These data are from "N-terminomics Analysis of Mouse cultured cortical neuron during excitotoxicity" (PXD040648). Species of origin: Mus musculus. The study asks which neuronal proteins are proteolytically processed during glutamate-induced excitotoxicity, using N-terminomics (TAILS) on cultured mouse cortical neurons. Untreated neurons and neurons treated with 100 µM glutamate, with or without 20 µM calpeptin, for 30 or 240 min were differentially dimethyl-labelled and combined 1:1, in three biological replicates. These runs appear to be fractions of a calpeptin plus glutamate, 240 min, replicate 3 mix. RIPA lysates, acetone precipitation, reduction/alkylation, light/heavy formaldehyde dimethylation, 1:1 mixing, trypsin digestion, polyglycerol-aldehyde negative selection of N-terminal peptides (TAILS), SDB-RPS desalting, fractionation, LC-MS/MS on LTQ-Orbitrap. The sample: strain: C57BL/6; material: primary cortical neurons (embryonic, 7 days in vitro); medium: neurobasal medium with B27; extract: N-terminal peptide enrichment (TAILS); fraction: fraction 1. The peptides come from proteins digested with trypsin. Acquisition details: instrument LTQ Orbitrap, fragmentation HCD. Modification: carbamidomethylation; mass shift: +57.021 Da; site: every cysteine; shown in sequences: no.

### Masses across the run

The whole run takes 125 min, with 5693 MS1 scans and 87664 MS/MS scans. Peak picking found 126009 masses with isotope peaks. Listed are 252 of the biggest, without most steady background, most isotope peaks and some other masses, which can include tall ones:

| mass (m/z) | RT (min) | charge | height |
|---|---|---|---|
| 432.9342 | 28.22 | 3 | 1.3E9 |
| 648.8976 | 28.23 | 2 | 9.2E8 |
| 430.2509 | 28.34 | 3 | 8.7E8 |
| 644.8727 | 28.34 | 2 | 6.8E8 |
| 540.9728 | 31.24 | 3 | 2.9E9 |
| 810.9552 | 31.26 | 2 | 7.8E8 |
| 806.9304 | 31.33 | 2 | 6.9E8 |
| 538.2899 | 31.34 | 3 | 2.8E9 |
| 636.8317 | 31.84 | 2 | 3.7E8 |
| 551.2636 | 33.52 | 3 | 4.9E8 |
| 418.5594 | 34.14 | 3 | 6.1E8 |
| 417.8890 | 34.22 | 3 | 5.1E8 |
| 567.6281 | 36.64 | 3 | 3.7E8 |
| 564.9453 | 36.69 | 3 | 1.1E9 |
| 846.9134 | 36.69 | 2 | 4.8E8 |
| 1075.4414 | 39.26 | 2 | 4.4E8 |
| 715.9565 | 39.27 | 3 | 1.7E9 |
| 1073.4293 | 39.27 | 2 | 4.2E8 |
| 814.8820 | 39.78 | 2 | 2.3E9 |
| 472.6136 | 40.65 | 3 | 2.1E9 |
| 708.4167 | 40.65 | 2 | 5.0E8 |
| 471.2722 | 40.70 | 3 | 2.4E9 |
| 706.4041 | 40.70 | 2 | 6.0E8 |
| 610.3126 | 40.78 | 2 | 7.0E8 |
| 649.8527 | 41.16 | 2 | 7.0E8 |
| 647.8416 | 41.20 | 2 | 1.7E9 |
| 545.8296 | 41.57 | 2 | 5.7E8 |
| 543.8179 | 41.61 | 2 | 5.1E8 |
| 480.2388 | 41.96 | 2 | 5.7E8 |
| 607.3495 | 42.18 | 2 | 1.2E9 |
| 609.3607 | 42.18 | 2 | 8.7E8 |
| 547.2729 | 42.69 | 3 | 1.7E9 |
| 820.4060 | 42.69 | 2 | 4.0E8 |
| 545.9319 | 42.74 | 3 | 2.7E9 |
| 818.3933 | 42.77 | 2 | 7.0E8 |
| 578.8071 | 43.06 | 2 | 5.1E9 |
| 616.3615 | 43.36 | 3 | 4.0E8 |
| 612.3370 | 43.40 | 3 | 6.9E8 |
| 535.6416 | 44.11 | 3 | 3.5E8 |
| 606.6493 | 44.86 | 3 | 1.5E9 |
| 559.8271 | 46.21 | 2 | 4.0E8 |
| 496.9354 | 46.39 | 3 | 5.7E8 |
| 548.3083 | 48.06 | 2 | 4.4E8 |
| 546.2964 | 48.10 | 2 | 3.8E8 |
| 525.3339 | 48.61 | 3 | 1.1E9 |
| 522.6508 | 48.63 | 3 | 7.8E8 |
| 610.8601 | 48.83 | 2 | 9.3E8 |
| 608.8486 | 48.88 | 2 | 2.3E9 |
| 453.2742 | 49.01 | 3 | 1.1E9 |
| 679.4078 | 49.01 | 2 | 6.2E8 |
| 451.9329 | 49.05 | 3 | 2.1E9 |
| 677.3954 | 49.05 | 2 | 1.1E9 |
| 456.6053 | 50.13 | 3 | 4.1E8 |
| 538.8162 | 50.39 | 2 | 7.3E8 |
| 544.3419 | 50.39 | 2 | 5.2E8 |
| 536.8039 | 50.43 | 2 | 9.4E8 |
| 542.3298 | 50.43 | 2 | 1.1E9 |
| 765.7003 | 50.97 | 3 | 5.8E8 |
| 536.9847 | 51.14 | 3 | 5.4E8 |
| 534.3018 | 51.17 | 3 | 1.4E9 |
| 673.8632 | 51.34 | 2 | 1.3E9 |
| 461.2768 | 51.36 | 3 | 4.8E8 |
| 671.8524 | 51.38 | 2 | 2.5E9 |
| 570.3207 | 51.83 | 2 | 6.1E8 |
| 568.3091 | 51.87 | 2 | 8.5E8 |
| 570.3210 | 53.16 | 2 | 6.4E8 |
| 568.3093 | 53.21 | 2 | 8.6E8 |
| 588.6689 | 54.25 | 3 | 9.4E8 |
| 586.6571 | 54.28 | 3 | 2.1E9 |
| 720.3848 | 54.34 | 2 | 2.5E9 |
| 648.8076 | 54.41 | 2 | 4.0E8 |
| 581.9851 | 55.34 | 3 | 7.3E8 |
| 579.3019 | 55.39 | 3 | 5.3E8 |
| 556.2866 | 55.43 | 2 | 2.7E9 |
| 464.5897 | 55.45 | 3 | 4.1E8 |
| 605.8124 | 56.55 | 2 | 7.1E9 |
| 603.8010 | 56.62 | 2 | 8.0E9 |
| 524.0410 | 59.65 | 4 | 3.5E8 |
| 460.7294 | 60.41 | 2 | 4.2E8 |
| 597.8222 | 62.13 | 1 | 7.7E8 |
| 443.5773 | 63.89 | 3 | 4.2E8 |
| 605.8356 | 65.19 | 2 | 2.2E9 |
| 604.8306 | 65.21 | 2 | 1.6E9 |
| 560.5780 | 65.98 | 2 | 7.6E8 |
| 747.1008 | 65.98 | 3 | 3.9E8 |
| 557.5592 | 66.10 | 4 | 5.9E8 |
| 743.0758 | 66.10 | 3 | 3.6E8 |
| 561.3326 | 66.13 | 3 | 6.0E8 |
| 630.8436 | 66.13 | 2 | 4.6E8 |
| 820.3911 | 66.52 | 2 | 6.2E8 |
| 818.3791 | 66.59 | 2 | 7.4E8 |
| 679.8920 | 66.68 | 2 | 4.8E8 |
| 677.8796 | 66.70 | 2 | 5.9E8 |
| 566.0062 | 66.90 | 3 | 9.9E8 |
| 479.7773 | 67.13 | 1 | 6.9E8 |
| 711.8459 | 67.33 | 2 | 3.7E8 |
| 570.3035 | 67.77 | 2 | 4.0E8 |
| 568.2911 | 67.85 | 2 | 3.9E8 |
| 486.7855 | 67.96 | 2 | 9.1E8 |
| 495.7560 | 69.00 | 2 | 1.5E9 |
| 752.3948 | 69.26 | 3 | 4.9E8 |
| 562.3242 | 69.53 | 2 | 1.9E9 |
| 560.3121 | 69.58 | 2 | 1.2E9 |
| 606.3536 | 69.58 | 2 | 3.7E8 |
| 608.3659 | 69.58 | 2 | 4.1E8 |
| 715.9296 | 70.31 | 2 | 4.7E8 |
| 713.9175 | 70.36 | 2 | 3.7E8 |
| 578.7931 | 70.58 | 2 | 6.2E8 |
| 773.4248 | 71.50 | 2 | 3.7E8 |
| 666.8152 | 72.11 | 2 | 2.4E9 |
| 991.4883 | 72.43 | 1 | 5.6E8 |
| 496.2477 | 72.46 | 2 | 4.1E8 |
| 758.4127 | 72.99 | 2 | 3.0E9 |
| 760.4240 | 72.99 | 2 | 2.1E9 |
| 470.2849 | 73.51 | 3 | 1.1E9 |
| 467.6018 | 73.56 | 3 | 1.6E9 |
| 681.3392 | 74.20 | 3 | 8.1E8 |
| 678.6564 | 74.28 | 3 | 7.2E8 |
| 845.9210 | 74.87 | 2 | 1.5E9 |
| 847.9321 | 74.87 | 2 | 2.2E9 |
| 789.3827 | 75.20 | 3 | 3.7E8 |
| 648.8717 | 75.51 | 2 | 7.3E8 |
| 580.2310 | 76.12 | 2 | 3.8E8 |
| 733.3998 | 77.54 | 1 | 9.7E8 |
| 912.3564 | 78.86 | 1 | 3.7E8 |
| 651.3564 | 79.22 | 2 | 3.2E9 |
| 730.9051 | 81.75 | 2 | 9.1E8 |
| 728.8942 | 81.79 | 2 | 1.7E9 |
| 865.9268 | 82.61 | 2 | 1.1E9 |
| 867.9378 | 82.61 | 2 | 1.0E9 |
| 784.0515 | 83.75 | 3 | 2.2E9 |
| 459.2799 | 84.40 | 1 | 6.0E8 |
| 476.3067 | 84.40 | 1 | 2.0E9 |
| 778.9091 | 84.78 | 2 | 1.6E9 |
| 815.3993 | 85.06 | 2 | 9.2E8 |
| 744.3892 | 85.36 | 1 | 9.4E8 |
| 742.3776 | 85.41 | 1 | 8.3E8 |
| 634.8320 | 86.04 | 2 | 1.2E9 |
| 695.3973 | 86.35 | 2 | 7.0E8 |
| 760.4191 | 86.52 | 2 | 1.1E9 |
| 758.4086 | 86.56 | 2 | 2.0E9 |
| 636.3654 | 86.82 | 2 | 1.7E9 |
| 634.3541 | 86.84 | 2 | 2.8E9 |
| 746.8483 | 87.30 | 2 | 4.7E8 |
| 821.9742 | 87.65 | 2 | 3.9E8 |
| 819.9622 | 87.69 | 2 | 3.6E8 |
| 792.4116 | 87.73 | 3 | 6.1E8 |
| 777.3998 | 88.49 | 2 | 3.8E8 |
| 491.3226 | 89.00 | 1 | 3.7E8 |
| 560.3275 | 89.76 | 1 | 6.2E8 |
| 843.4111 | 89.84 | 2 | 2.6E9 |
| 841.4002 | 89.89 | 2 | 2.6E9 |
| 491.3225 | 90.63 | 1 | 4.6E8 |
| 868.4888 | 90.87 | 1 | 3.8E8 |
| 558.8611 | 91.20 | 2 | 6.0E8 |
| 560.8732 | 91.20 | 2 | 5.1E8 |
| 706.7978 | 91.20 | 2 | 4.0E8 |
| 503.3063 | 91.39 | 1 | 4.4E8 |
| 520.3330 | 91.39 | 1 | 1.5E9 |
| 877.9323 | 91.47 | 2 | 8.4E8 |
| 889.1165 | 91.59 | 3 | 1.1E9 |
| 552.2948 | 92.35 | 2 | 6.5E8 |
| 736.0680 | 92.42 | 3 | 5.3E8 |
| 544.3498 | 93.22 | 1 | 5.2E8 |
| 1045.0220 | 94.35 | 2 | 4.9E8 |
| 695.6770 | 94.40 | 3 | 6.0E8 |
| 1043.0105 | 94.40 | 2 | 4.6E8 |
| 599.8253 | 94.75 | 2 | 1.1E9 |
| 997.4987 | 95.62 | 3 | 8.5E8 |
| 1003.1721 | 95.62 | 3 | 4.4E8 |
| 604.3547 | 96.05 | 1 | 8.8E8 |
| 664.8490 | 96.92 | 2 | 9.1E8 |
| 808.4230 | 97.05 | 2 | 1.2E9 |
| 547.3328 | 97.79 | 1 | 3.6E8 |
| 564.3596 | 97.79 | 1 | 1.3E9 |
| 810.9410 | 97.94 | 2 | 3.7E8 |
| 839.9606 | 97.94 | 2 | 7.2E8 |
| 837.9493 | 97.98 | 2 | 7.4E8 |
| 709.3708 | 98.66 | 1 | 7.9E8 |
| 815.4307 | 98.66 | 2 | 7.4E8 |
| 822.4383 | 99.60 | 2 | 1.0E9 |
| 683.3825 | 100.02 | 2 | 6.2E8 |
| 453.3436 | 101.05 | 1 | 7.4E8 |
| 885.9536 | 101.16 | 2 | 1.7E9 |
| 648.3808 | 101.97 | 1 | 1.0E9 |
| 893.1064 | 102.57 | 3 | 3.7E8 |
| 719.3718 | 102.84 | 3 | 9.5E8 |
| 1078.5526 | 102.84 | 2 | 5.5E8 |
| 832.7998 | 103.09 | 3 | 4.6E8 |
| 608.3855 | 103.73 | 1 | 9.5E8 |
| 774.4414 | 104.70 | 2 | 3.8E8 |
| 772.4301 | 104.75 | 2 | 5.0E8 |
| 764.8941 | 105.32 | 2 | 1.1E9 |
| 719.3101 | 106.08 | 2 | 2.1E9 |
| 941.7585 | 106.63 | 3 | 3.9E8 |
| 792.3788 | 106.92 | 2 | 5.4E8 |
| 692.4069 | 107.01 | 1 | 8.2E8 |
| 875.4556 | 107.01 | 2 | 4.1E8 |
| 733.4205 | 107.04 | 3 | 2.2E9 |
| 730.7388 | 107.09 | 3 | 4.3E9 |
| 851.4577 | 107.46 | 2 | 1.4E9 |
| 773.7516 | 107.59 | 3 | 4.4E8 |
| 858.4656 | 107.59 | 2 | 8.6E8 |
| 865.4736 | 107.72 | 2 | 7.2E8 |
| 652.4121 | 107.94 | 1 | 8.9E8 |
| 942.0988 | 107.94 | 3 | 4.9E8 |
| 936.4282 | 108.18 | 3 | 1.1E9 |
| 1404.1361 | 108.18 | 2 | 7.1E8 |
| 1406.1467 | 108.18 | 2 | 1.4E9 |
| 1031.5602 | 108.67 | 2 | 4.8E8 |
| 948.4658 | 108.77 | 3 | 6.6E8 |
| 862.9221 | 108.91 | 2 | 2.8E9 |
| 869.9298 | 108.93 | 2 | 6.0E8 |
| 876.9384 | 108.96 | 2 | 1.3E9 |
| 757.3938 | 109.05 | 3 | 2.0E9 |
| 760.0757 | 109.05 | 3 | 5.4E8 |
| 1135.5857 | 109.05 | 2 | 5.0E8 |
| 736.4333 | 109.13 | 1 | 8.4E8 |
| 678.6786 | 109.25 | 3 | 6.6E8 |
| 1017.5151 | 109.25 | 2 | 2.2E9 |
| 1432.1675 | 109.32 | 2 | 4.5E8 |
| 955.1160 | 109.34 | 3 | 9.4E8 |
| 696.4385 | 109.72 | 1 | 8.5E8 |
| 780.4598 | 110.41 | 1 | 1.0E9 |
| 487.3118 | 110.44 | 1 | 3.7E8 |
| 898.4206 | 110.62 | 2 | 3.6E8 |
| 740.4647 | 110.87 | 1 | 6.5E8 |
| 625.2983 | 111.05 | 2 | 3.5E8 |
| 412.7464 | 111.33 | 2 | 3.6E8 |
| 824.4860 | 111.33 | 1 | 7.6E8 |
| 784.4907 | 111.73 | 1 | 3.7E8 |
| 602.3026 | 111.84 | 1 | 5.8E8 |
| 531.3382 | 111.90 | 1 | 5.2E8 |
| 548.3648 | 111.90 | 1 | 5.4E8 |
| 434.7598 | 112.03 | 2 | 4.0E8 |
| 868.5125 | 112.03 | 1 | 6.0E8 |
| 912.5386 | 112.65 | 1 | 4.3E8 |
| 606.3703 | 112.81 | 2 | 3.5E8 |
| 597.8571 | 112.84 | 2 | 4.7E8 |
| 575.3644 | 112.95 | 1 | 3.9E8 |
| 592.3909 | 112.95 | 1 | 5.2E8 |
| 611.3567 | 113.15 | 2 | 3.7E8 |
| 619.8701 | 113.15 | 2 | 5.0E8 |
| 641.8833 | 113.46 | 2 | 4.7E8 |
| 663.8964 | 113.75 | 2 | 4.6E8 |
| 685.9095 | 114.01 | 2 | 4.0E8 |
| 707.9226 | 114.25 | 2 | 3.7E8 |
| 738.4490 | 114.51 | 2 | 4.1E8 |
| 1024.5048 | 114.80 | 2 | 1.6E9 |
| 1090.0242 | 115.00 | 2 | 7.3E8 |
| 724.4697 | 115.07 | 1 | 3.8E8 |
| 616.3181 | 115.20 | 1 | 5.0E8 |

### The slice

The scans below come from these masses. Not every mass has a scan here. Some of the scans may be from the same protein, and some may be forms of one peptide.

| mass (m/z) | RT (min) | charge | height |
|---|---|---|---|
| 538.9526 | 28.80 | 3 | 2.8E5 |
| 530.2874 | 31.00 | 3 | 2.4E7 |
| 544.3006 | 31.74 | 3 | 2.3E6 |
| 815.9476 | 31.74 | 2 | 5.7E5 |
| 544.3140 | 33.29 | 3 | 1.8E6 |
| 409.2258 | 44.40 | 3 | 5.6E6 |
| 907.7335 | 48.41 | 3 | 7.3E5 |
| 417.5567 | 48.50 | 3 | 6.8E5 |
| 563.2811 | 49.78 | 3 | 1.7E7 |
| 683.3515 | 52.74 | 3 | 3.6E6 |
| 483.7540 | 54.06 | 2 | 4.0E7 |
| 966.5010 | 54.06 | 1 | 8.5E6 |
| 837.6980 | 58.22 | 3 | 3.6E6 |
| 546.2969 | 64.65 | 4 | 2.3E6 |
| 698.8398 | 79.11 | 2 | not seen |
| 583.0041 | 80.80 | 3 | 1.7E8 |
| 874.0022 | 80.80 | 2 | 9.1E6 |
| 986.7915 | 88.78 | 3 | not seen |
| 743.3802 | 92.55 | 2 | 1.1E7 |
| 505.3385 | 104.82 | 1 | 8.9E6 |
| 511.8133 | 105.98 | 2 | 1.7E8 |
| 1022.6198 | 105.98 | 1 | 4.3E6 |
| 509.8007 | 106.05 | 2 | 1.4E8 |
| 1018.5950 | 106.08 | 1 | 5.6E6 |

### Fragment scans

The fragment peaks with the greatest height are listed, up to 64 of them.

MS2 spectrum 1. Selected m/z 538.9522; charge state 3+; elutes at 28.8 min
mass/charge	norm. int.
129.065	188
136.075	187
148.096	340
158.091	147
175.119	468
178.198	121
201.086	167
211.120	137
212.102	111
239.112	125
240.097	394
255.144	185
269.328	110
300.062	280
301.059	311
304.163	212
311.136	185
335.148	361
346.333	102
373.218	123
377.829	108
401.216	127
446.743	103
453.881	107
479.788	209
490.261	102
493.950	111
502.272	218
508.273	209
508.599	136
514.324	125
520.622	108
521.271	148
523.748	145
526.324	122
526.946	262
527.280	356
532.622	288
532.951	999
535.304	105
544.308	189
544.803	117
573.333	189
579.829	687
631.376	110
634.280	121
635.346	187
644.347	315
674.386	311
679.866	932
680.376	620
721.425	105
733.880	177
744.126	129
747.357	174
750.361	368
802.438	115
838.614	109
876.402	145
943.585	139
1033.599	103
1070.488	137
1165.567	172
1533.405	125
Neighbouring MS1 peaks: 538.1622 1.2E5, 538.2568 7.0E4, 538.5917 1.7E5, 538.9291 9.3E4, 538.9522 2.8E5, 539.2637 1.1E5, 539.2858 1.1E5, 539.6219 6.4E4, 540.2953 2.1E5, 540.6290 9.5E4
Peak annotations: y_1 +R 175.119, y_3 +TP 373.218, y_5 +SL 573.333, y_6 +T 674.386, y_7 +Q 802.438, y_8^2 +K(+28.03) 479.788, y_9^2 +E 544.308, y_10^2 +A 579.829, y_11^2 +E 644.347, y_12^2 +A 679.866, y_1-NH3 158.091, y_2-NH3 255.144, y_9-H2O^2 535.304, y_11-H2O^2 635.346, b_2-H2O 239.112, b_2-NH3 240.097, b_3-NH3 311.136, parent-H2O^3 532.951, internal-AE 201.086
First choice: QQAEAEK(+28.03)QTSLTPR
Certainty: 0.90

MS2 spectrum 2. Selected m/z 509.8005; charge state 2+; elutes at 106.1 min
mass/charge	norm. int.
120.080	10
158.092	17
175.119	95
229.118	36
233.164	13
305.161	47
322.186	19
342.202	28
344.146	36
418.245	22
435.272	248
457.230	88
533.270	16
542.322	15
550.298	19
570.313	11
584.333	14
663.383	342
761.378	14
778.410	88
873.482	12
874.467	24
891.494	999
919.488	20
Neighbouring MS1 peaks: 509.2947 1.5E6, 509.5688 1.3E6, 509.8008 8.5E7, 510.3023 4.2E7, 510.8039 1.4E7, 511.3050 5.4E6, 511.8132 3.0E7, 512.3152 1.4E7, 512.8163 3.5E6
Peak annotations: y_1 +R 175.119, y_2 +F 322.186, y_3 +L 435.272, y_4 +D 550.298, y_5 +L 663.383, y_6 +D 778.410, y_7 +L 891.494, b_5 584.333, y_1-NH3 158.092, y_2-NH3 305.161, y_3-NH3 418.245, y_4-NH3 533.270, y_6-NH3 761.378, y_7-H2O 873.482, y_7-NH3 874.467, internal-LD 229.118, internal-LDL 342.202, internal-DLD 344.146, internal-LDLD 457.230, imm F 120.080
First choice: (+28.03)-VLDLDLFR
Certainty: 0.90

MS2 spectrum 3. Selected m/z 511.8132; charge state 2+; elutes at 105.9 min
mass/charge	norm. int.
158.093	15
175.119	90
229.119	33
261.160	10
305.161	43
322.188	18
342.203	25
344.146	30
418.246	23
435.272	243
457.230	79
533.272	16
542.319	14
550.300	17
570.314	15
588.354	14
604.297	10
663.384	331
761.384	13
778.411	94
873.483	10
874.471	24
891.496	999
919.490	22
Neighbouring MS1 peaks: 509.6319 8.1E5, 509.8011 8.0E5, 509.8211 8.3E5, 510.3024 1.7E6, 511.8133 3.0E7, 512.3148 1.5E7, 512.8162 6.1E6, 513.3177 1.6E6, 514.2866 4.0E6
Compared with scan 2, this peptide measures about 4.03 Da heavier. Recurring here: that scan's y_1, y_2, y_3, y_4, y_5, y_6 and y_7. Shifted by that mass: scan 2's b_5 to 588.354.
Peak annotations: y_1 +R 175.119, y_2 +F 322.188, y_3 +L 435.272, y_4 +D 550.300, y_5 +L 663.384, y_6 +D 778.411, y_7 +L 891.496, b_5 588.354, y_1-NH3 158.093, y_2-NH3 305.161, y_3-NH3 418.246, y_4-NH3 533.272, y_6-NH3 761.384, y_7-H2O 873.483, y_7-NH3 874.471, internal-LD 229.119, internal-LF 261.160, internal-LDL 342.203, internal-DLD 344.146, internal-LDLD 457.230
First choice: (+32.06)-VLDLDLFR
Certainty: 0.90

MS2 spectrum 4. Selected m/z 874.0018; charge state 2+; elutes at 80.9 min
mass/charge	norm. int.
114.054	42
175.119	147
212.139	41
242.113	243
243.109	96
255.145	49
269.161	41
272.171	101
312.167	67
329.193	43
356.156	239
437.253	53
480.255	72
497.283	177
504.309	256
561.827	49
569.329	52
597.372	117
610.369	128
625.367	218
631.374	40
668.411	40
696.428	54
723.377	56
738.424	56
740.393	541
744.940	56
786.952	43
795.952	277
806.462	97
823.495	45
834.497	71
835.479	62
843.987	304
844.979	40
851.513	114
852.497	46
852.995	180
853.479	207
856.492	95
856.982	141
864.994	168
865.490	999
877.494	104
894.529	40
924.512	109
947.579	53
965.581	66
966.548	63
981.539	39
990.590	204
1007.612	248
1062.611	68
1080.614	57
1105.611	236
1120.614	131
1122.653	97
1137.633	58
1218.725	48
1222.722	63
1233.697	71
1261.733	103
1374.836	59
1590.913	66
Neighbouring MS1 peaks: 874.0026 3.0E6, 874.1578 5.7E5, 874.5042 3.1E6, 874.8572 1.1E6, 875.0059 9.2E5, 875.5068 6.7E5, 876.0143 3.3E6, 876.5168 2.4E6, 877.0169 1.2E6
Peak annotations: y_1 +R 175.119, y_2 +P 272.171, y_3 +G 329.193, y_5 +PA 497.283, y_6 +L 610.369, y_8 +GR 823.495, y_9 +A 894.529, y_10 +L 1007.612, y_10^2 504.309, y_11 +D 1122.653, y_11^2 561.827, b_5 625.367, b_6 +D 740.393, b_7 +L 853.479, b_8 +A 924.512, b_9 +G 981.539, b_10 +R 1137.633, b_10^2 569.329, b_14^2 738.424, b_15^2 +P 786.952, y_2-NH3 255.145, y_3-NH3 312.167, y_5-NH3 480.255, y_8-NH3 806.462, y_9-NH3 877.494, y_10-NH3 990.590, y_11-NH3 1105.611, b_6-NH3 723.377, b_7-H2O 835.479, b_10-NH3 1120.614, b_11-NH3 1233.697, a_5 597.372, parent-H2O^2 864.994, parent-NH3^2 865.490, internal-QN 243.109
First choice: AQNLK(+70.04)DLAGRLPAGPR
Certainty: 0.90

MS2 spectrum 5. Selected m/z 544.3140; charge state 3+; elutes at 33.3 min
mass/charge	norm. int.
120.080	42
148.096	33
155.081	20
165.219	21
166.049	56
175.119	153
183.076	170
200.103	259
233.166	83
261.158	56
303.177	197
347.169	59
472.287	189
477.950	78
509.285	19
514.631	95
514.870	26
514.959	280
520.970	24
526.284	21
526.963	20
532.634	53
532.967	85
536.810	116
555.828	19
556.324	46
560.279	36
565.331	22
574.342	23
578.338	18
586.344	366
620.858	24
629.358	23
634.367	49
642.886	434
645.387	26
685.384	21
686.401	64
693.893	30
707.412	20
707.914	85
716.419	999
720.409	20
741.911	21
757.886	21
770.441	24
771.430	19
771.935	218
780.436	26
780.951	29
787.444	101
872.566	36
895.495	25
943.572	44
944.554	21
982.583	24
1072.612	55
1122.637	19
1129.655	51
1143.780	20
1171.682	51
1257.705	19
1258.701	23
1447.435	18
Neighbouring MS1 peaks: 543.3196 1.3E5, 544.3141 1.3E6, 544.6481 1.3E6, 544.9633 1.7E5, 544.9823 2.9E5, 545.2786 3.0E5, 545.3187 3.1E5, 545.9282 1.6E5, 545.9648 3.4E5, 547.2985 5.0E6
Peak annotations: y_1 +R 175.119, y_2 +Q 303.177, y_4 +QE 560.279, y_6 +AK(+28.03) 787.444, y_7 +K(+28.03) 943.572, y_7^2 472.287, y_8 +E 1072.612, y_8^2 536.810, y_9 +V 1171.682, y_9^2 586.344, y_10^2 +L 642.886, y_11^3 +F 477.950, b_2 +AQ 200.103, b_3 +F 347.169, y_10-NH3^2 634.367, y_11-H2O^2 707.412, y_11-NH3^2 707.914, y_12-NH3^2 771.935, b_2-NH3 183.076, internal-FL-CO 233.166, internal-FL 261.158, imm F 120.080
First choice: AQFLVEK(+28.03)AK(+28.03)QEQR
Certainty: 0.90

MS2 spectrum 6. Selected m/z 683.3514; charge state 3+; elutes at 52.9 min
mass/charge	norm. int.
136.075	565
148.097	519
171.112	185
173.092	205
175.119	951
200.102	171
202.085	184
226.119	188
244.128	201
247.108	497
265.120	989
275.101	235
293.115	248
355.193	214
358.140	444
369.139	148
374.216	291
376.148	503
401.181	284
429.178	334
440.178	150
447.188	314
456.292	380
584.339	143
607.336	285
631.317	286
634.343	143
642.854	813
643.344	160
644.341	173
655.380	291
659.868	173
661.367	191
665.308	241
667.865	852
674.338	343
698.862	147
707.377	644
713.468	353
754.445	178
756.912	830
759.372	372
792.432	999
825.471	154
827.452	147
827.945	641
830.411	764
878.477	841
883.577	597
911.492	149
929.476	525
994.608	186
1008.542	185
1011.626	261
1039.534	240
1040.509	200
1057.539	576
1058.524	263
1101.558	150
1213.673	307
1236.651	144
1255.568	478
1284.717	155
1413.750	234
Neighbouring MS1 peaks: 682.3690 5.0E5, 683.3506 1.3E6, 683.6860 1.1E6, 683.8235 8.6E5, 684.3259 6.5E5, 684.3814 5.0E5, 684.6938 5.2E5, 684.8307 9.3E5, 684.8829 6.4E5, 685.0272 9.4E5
Peak annotations: y_1 +R 175.119, y_3 +AQ 374.216, y_5 +QE 631.317, y_6 +Q 759.372, y_7 +A 830.411, y_8 +V 929.476, y_9 +Q 1057.539, y_10 +K(+28.03) 1213.673, y_10^2 607.336, y_11 +A 1284.717, y_11^2 642.854, y_12 +E 1413.750, y_12^2 707.377, y_13^2 +V 756.912, y_14^2 +A 792.432, y_15^2 +A 827.945, y_16^2 +T 878.477, b_2 +EY 293.115, y_9-H2O 1039.534, y_9-NH3 1040.509, y_11-NH3^2 634.343, y_12-NH3^2 698.862, b_2-H2O 275.101, b_3-H2O 376.148, b_4-H2O 447.188, b_10-H2O 1101.558, a_2 265.120, internal-AV 171.112, internal-TA 173.092, internal-AQ 200.102, internal-TAA-H2O 226.119, internal-TAA 244.128, imm Y 136.075
First choice: EYTAAVEAK(+28.03)QVAQQEAQR
Certainty: 0.90

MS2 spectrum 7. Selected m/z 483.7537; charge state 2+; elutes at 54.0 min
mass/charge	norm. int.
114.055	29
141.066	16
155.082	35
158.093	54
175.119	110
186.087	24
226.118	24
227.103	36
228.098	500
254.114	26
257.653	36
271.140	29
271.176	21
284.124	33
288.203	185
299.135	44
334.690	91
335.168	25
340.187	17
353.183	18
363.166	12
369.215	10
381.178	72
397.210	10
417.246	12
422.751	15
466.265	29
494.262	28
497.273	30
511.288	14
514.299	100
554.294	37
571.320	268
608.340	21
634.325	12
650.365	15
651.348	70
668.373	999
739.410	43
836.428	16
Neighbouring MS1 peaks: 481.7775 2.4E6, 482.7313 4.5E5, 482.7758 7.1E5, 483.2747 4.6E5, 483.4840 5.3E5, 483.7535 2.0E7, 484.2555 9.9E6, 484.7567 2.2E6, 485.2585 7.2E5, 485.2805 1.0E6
Peak annotations: y_1 +R 175.119, y_2 +I 288.203, y_3 +E 417.246, y_4 +P 514.299, y_4^2 257.653, y_5 +G 571.320, y_6 +P 668.373, y_6^2 334.690, y_7 +A 739.410, b_1 +(+42.01)-A 114.055, b_2 +N 228.098, b_3 +A 299.135, y_1-NH3 158.093, y_2-NH3 271.176, y_4-NH3 497.273, y_5-NH3 554.294, y_6-H2O 650.365, y_6-NH3 651.348, y_8-NH3 836.428, a_3 271.140, internal-PG 155.082, internal-NA 186.087, internal-APG 226.118, internal-PE 227.103, internal-GPE 284.124, internal-PEI 340.187, internal-PGPE 381.178, internal-GPEI 397.210, internal-PGPEI 494.262
First choice: (+42.01)-ANAPGPEIR
Certainty: 0.99

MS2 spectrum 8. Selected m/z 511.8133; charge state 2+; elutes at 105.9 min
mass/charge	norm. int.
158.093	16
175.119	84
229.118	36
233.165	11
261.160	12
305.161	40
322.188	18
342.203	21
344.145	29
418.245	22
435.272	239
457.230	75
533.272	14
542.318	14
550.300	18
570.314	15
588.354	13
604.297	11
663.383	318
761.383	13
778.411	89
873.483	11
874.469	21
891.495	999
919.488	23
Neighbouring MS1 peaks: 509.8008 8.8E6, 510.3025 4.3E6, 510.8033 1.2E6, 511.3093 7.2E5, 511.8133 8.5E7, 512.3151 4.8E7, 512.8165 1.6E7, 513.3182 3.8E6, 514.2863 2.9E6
The same precursor as scan 3 and at about the same time. Recurring here: scan 3's b_5, y_1, y_2, y_3, y_4, y_5, y_6 and y_7.
Peak annotations: y_1 +R 175.119, y_2 +F 322.188, y_3 +L 435.272, y_4 +D 550.300, y_5 +L 663.383, y_6 +D 778.411, y_7 +L 891.495, b_5 588.354, y_1-NH3 158.093, y_2-NH3 305.161, y_3-NH3 418.245, y_4-NH3 533.272, y_6-NH3 761.383, y_7-H2O 873.483, y_7-NH3 874.469, internal-LD 229.118, internal-LF-CO 233.165, internal-LF 261.160, internal-LDL 342.203, internal-DLD 344.145, internal-LDLD 457.230
First choice: (+32.06)-VLDLDLFR
Certainty: 0.90

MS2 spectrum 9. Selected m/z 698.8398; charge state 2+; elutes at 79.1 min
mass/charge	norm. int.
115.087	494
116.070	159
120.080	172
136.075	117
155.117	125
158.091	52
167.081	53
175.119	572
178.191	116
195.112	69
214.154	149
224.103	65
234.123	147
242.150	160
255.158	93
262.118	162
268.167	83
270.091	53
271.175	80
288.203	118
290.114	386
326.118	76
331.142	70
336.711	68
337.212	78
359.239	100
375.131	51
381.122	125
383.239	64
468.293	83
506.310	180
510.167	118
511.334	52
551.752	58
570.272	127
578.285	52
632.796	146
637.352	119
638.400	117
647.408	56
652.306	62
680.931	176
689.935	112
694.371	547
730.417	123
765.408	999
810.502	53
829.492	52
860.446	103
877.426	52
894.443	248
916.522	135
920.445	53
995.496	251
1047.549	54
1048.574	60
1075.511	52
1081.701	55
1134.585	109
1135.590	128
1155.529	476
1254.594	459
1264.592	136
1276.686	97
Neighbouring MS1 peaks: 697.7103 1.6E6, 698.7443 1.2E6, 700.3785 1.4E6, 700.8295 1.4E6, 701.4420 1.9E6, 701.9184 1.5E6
Peak annotations: y_1 +R 175.119, y_2 +I 288.203, y_3 +A 359.239, y_4 +F 506.310, y_5 +M 637.352, y_6 +G 694.371, y_7 +A 765.408, y_8 +E 894.443, y_9 +T 995.496, y_10 +C 1155.529, y_11 +V 1254.594, b_2 +(+28.03)-NV 242.150, y_1-NH3 158.091, y_2-NH3 271.175, y_8-NH3 877.426, a_1 115.087, a_2 214.154, imm F 120.080
First choice: (+28.03)-NVCTEAGMFAIR
Certainty: 0.90

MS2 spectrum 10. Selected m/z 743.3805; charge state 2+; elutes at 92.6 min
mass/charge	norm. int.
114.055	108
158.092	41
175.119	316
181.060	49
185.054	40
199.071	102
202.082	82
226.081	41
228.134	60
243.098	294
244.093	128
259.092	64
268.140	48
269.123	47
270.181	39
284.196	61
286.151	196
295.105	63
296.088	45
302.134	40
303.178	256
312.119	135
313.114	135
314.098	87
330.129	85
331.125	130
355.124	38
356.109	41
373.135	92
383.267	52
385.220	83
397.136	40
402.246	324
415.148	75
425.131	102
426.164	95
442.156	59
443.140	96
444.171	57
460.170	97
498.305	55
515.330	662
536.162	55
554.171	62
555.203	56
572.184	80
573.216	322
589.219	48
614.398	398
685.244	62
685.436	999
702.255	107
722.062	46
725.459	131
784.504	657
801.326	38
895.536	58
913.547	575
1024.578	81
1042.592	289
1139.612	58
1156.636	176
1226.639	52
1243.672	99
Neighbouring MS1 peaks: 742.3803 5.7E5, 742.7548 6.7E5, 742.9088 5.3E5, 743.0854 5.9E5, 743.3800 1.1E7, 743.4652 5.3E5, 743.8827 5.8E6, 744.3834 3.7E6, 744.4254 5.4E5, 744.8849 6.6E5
Peak annotations: y_1 +R 175.119, y_2 +Q 303.178, y_3 +V 402.246, y_4 +L 515.330, y_5 +V 614.398, y_6 +A 685.436, y_7 +V 784.504, y_8 +E 913.547, y_9 +E 1042.592, y_10 +N 1156.636, y_11 +S 1243.672, b_1 +(+42.01)-A 114.055, b_2 +E 243.098, b_3 +S 330.129, b_4 +N 444.171, b_5 +E 573.216, b_6 +E 702.255, b_7 +V 801.326, y_1-NH3 158.092, y_2-NH3 286.151, y_3-NH3 385.220, y_4-NH3 498.305, y_8-H2O 895.536, y_9-H2O 1024.578, y_10-NH3 1139.612, y_11-NH3 1226.639, b_3-H2O 312.119, b_4-H2O 426.164, b_5-H2O 555.203, a_3 302.134, internal-SN 202.082, internal-NE-H2O 226.081, internal-VQ 228.134, internal-NE 244.093, internal-EE 259.092, internal-VAV 270.181, internal-AVL 284.196, internal-ESN-H2O 313.114, internal-ESN 331.125, internal-NEE-H2O 355.124, internal-NEE 373.135, internal-VAVL 383.267, internal-ESNE 460.170
First choice: (+42.01)-AESNEEVAVLVQR
Certainty: 0.99

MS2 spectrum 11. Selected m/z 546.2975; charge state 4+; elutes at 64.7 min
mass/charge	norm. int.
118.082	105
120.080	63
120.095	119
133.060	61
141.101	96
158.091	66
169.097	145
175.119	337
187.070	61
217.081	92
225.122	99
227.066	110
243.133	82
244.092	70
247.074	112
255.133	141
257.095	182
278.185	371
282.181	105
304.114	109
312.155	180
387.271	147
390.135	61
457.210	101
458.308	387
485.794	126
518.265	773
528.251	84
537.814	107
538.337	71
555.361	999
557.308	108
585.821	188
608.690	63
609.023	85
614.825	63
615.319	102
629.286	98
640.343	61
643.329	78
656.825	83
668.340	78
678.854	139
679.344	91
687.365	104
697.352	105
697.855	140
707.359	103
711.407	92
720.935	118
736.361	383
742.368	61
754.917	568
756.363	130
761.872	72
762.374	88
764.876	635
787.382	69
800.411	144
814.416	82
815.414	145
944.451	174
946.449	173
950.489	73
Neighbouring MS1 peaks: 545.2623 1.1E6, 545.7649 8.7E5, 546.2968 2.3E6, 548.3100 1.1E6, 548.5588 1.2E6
Peak annotations: y_1 +R 175.119, y_3 +LV 387.271, y_4 +A 458.308, y_5 +P 555.361, y_5^2 278.185, y_16^3 608.690, b_2 +DQ 244.092, b_5 +DNK(+28.03) 629.286, b_6 +I 742.368, b_11^2 678.854, b_12^2 +D 736.361, b_13^2 +G 764.876, b_14^2 +V 814.416, y_1-NH3 158.091, y_5-NH3 538.337, b_2-NH3 227.066, b_13-NH3^2 756.363, internal-PA-CO 141.101, internal-PA 169.097, internal-PAL 282.181, y_16^3 M+1 609.023
First choice: DQDNK(+28.03)IAIK(+28.03)NCDGVPALVR
Certainty: 0.85

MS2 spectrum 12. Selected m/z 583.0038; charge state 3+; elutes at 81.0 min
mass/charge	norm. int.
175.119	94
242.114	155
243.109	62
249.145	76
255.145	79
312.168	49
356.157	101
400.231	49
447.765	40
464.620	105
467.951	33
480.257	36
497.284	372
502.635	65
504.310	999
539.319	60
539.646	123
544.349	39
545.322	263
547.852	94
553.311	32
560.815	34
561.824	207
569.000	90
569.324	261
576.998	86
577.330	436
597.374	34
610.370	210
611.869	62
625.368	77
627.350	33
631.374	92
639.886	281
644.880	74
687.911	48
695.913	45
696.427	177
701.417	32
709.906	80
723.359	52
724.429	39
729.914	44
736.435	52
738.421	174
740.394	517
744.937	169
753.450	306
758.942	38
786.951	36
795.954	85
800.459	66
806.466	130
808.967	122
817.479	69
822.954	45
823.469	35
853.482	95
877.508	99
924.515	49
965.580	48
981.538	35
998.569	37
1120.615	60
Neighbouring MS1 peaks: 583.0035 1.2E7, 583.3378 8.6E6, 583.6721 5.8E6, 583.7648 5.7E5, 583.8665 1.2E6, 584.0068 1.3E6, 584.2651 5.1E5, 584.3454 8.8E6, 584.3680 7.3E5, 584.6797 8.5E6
The same neutral mass and time as scan 4, whose b_9, b_10^2, b_14^2, b_15^2, y_5, y_6, y_10^2 and y_11^2 recur. So this is probably the same peptide, although on its own this scan gives no match.
Peak annotations: none
First choice: no reliable match

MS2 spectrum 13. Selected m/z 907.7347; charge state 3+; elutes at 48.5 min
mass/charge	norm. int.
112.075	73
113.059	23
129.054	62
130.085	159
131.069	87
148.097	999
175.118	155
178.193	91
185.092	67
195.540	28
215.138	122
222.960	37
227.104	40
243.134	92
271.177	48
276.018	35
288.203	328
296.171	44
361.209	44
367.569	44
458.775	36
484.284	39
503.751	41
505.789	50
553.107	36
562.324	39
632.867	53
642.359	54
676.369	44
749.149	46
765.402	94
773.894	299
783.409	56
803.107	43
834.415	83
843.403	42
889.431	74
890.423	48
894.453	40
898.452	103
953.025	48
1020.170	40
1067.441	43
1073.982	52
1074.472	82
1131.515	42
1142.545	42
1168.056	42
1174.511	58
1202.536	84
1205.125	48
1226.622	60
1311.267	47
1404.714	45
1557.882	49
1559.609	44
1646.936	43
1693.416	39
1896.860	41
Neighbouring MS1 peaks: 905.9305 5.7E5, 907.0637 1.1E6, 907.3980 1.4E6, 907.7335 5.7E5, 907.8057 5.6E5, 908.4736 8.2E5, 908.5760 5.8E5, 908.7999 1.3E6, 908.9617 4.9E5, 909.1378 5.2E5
Peak annotations: none
First choice: unassigned

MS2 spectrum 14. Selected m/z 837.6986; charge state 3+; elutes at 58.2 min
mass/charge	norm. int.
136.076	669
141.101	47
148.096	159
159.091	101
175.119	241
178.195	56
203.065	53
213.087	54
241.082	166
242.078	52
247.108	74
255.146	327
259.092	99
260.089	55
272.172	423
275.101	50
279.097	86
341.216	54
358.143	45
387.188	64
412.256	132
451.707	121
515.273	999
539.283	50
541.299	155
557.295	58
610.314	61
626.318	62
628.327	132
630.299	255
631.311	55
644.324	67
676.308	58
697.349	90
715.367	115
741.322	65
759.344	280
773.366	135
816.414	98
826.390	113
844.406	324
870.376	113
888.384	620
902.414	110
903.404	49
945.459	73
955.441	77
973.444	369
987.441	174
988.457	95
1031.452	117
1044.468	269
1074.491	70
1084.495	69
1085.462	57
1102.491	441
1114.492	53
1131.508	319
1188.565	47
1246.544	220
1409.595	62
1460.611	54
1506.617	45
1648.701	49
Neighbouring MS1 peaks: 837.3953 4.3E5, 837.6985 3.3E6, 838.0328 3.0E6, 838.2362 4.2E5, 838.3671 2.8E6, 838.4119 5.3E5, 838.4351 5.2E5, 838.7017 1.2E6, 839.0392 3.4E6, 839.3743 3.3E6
Peak annotations: y_1 +R 175.119, y_2 +P 272.172, y_4 +GW 515.273, y_5 +D 630.299, y_6 +E 759.344, y_7 +E 888.384, y_9 +GV 1044.468, y_10 +S 1131.508, y_11 +D 1246.544, y_12 +Y 1409.595, b_4 412.256, b_5 +E 541.299, b_6 +S 628.327, b_7 +S 715.367, b_8 +E 844.406, b_9 +E 973.444, b_10 +E 1102.491, y_2-NH3 255.146, y_7-H2O 870.376, b_6-H2O 610.314, b_7-H2O 697.349, b_8-H2O 826.390, b_9-H2O 955.441, b_10-NH3 1085.462, b_14-H2O 1506.617, a_2 141.101, a_8 816.414, a_9 945.459, a_10 1074.491, internal-DS 203.065, internal-EE-H2O 241.082, internal-DSG-H2O 242.078, internal-EE 259.092, internal-DSG 260.089, internal-YD 279.097, internal-PSK(+28.03) 341.216, internal-PSK(+28.03)ES 557.295, internal-PSK(+28.03)ESS 644.324, imm Y 136.076, imm W 159.091
First choice: APSK(+28.03)ESSEEEYDSGVEEDGWPR
Certainty: 0.85

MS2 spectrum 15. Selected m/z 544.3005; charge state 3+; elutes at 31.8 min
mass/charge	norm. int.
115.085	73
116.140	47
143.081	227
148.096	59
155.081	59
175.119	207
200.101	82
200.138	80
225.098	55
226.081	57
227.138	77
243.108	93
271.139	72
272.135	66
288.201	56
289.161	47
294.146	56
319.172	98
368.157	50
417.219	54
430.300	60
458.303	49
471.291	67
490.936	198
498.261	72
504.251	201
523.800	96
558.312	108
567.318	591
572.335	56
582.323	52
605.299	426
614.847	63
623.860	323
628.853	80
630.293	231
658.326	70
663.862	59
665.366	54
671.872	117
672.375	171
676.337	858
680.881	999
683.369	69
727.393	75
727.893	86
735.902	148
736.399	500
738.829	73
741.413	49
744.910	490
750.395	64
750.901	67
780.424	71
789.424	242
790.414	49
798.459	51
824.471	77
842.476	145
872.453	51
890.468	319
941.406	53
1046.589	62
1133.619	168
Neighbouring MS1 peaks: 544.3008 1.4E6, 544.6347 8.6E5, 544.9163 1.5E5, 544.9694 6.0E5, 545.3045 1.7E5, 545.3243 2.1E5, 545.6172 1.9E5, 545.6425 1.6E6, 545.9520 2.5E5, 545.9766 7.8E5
Peak annotations: y_1 +R 175.119, y_2 +N 289.161, y_3 +Q 417.219, y_4 +S 504.251, y_5 +T 605.299, y_6 +A 676.337, y_7 +I 789.424, y_8 +T 890.468, y_9 +K(+28.03) 1046.589, y_9^2 523.800, y_10 +S 1133.619, y_10^2 567.318, y_11^2 +I 623.860, y_12^2 +N 680.881, y_13^2 +Q 744.910, y_14^2 +A 780.424, b_2 +AA 143.081, b_3 +Q 271.139, b_5 +NI 498.261, b_7 +SK(+28.03) 741.413, b_8 +T 842.476, b_13^2 671.872, y_2-NH3 272.135, y_5-H2O^2 294.146, y_6-H2O 658.326, y_8-H2O 872.453, y_10-H2O^2 558.312, y_11-H2O^2 614.847, y_12-NH3^2 672.375, y_13-H2O^2 735.902, y_13-NH3^2 736.399, b_4-NH3 368.157, b_8-H2O 824.471, a_2 115.085, internal-AQ 200.101, internal-QN 243.108, internal-NISK(+28.03) 471.291
First choice: AAQNISK(+28.03)TIATSQNR
Certainty: 0.90

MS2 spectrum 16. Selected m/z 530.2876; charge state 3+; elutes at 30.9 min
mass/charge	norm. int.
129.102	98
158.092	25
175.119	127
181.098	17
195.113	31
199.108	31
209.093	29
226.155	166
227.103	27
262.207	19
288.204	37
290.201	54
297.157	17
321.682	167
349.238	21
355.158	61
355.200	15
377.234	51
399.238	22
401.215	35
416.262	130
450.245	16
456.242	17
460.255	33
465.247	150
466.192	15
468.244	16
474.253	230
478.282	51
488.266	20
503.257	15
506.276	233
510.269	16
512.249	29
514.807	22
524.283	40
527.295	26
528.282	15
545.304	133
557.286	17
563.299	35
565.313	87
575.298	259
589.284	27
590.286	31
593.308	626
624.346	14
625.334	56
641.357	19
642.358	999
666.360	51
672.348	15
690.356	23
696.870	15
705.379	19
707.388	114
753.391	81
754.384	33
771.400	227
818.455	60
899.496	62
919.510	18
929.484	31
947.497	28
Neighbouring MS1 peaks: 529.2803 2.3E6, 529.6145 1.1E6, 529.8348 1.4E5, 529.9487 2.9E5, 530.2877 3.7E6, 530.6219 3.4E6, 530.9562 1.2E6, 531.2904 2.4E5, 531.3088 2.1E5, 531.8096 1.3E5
Peak annotations: none
First choice: unidentified

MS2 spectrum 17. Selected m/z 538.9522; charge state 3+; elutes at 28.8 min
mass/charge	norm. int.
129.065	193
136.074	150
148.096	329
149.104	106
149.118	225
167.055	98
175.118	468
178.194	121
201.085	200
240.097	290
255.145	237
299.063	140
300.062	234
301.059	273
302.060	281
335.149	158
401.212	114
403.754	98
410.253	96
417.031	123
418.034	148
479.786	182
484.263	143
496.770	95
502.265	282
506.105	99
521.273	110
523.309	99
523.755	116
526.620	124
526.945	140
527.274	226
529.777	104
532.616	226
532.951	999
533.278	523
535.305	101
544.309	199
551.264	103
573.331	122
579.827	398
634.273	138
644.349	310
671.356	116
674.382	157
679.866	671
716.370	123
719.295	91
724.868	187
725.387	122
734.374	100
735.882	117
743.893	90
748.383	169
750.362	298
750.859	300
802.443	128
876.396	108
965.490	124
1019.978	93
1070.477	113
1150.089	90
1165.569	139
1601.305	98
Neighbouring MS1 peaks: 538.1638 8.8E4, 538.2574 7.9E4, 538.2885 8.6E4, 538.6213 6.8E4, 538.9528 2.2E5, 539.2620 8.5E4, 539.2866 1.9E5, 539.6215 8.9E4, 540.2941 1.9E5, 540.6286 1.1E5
Same precursor as scan 1 and at about the same time. The peaks in common include scan 1's y_5, y_6, y_7, y_8^2, y_9^2, y_10^2, y_11^2 and y_12^2.
Peak annotations: y_1 +R 175.118, y_5 573.331, y_6 +T 674.382, y_7 +Q 802.443, y_8^2 +K(+28.03) 479.786, y_9^2 +E 544.309, y_10^2 +A 579.827, y_11^2 +E 644.349, y_12^2 +A 679.866, y_13^2 +Q 743.893, y_2-NH3 255.145, y_9-H2O^2 535.305, y_12-NH3^2 671.356, b_2-NH3 240.097, parent-H2O^3 532.951, parent-NH3^3 533.278, internal-AE 201.085
First choice: QQAEAEK(+28.03)QTSLTPR
Certainty: 0.90

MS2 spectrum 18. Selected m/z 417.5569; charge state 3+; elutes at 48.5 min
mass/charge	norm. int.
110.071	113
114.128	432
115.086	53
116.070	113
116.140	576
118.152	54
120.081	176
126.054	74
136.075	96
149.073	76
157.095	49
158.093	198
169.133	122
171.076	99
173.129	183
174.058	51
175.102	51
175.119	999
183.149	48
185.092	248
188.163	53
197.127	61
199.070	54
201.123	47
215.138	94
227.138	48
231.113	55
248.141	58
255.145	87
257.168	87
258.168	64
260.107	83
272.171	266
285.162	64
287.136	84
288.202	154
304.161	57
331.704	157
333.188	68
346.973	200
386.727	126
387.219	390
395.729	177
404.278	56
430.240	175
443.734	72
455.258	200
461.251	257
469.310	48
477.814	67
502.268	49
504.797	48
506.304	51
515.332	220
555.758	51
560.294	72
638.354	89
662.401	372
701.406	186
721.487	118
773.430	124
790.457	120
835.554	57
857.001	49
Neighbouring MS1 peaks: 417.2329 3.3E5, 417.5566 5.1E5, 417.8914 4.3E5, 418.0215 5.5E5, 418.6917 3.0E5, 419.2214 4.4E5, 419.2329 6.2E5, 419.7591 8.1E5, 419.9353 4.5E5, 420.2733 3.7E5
Peak annotations: y_1 +R 175.119, y_2 +P 272.171, y_4 +SK(+28.03) 515.332, y_4^2 258.168, y_5 +F 662.401, y_5^2 331.704, y_6 +Q 790.457, y_6^2 395.729, y_7^2 +M 461.251, y_1-NH3 158.093, y_2-NH3 255.145, y_6-NH3 773.430, y_6-H2O^2 386.727, y_6-NH3^2 387.219, b_2-H2O 199.070, internal-SL-CO 173.129, internal-SL 201.123, internal-MQ 260.107, imm F 120.081
First choice: ESLMQFSK(+28.03)PR
Certainty: 0.90

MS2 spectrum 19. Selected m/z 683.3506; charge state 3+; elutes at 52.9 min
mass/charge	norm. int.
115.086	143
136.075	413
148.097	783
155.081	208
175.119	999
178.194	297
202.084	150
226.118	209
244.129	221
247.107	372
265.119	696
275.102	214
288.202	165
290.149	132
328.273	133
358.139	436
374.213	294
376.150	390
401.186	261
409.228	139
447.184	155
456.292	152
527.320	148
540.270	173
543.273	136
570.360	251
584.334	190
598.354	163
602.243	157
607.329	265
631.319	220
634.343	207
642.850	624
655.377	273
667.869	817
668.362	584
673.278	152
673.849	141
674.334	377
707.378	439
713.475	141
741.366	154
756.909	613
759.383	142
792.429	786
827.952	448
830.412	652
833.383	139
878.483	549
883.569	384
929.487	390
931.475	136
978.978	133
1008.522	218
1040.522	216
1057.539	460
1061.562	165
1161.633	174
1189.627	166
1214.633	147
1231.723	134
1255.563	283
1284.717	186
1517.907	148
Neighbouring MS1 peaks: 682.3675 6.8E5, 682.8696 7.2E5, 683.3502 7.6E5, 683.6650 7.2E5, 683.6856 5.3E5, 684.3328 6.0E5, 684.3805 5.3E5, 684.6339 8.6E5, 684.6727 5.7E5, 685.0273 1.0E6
Same precursor as scan 6 and at about the same time. The peaks in common include scan 6's y_10^2, y_11, y_11^2, y_12^2, y_13^2, y_14^2, y_15^2 and y_16^2.
Peak annotations: y_1 +R 175.119, y_3 +AQ 374.213, y_5 +QE 631.319, y_6 +Q 759.383, y_7 +A 830.412, y_8 +V 929.487, y_9 +Q 1057.539, y_10^2 +K(+28.03) 607.329, y_11 +A 1284.717, y_11^2 642.850, y_12^2 +E 707.378, y_13^2 +V 756.909, y_14^2 +A 792.429, y_15^2 +A 827.952, y_16^2 +T 878.483, y_6-H2O 741.366, y_9-NH3 1040.522, y_11-NH3^2 634.343, b_2-H2O 275.102, b_3-H2O 376.150, b_4-H2O 447.184, a_2 265.119, internal-TAA-H2O 226.118, internal-TAA 244.129, imm Y 136.075
First choice: EYTAAVEAK(+28.03)QVAQQEAQR
Certainty: 0.90

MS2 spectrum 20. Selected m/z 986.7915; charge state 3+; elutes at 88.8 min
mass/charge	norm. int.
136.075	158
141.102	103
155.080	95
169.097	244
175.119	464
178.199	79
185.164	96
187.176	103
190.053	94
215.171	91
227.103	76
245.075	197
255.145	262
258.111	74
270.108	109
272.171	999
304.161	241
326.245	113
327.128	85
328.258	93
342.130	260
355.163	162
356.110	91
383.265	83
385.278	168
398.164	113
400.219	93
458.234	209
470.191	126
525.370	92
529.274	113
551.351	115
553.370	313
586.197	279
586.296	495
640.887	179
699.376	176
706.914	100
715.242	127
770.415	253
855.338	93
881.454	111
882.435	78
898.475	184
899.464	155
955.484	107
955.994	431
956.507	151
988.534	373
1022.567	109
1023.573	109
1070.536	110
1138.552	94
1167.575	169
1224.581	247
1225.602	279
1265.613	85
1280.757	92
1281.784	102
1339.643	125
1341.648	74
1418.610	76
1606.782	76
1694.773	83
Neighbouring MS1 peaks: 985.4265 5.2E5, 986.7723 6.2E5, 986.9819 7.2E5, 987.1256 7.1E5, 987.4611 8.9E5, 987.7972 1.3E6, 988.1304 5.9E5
Peak annotations: y_1 +R 175.119, y_2 +P 272.171, y_4 +GE 458.234, y_5 +A 529.274, y_6 +G 586.296, y_7 +L 699.376, y_8 +A 770.415, y_9 +Q 898.475, y_11 +GD 1070.536, y_12 +P 1167.575, y_13 +G 1224.581, y_14 +D 1339.643, b_3 +(+28.03)-ALL 326.245, b_4 +G 383.265, b_6 +PA 551.351, y_2-NH3 255.145, y_9-NH3 881.454, a_2 185.164, internal-PA-CO 141.102, internal-GP 155.080, internal-PA 169.097, internal-PE 227.103, internal-ED 245.075, internal-AAD 258.111, internal-DGP 270.108, internal-DGPG 327.128, internal-PED 342.130, internal-PAAD 355.163, internal-PGDQ 398.164, internal-PAADD 470.191, internal-PEDED 586.197, internal-PEDEDE 715.242
First choice: (+28.03)-ALLGPAPEDEDEPAADDGPGDQALGAGEPR
Certainty: 0.90

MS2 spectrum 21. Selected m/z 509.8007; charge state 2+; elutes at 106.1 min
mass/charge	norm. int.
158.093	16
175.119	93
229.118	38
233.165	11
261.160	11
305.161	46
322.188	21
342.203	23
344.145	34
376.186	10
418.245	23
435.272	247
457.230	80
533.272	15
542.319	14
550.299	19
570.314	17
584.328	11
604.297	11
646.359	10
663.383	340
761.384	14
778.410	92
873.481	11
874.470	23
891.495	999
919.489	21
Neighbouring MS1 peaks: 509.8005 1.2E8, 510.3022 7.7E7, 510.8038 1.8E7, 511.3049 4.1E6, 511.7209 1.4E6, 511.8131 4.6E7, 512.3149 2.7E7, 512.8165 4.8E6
Same precursor as scan 2 and at about the same time. The peaks in common include that scan's b_5, y_1, y_2, y_3, y_4, y_5, y_6 and y_7.
Peak annotations: y_1 +R 175.119, y_2 +F 322.188, y_3 +L 435.272, y_4 +D 550.299, y_5 +L 663.383, y_6 +D 778.410, y_7 +L 891.495, b_5 584.328, y_1-NH3 158.093, y_2-NH3 305.161, y_3-NH3 418.245, y_4-NH3 533.272, y_5-NH3 646.359, y_6-NH3 761.384, y_7-H2O 873.481, y_7-NH3 874.470, internal-LD 229.118, internal-LF-CO 233.165, internal-LF 261.160, internal-LDL 342.203, internal-DLD 344.145, internal-DLF 376.186, internal-LDLD 457.230
First choice: (+28.03)-VLDLDLFR
Certainty: 0.90

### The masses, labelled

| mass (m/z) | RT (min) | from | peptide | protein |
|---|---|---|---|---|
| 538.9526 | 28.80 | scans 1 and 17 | QQAEAEK(+28.03)QTSLTPR | Clpx |
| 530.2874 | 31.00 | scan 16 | unassigned | - |
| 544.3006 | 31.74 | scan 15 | AAQNISK(+28.03)TIATSQNR | Phb2 |
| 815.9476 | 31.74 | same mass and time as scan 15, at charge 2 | AAQNISK(+28.03)TIATSQNR | Phb2 |
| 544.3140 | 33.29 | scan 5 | AQFLVEK(+28.03)AK(+28.03)QEQR | Phb2 |
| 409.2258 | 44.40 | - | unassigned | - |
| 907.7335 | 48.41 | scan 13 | unassigned | - |
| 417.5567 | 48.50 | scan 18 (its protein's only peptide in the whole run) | ESLMQFSK(+28.03)PR | Upf1 (rests on one peptide) |
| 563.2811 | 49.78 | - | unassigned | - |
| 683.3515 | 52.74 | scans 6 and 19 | EYTAAVEAK(+28.03)QVAQQEAQR | Phb2 |
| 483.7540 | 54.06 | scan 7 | (+42.01)-ANAPGPEIR | Kifbp |
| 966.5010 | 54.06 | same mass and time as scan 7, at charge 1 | (+42.01)-ANAPGPEIR | Kifbp |
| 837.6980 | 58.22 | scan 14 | APSK(+28.03)ESSEEEYDSGVEEDGWPR | Clpx |
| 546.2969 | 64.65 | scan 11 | DQDNK(+28.03)IAIK(+28.03)NCDGVPALVR | Ctnnd1 |
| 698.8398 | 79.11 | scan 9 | (+28.03)-NVCTEAGMFAIR | Psmc6 |
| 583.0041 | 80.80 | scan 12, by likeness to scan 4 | AQNLK(+70.04)DLAGRLPAGPR | Phb2 |
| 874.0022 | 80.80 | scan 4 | AQNLK(+70.04)DLAGRLPAGPR | Phb2 |
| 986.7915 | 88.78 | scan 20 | (+28.03)-ALLGPAPEDEDEPAADDGPGDQALGAGEPR | Kifbp |
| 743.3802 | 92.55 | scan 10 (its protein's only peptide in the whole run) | (+42.01)-AESNEEVAVLVQR | Ptar1 (rests on one peptide) |
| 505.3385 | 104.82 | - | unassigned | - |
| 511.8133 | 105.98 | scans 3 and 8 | (+32.06)-VLDLDLFR | Sars1 |
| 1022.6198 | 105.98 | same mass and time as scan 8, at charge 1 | (+32.06)-VLDLDLFR | Sars1 |
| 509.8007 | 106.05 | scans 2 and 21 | (+28.03)-VLDLDLFR | Sars1 |
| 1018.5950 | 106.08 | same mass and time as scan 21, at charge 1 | (+28.03)-VLDLDLFR | Sars1 |

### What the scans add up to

- Scans 1, 14 and 17: 2 peptides of ATP-dependent clpX-like chaperone, mitochondrial (Clpx, Q9JHS4). These scans cover residues 212-225 and 606-627 of its 634 residues.
- Scans 4, 5, 6, 15 and 19: 4 peptides of Prohibitin-2 (Phb2, O35129). These scans cover residues 2-17, 192-222 and 256-270 of its 299 residues.
- Scans 7 and 20: 2 peptides of KIF-binding protein (Kifbp, Q6ZPU9). These scans cover residues 2-10 and 48-77 of its 617 residues.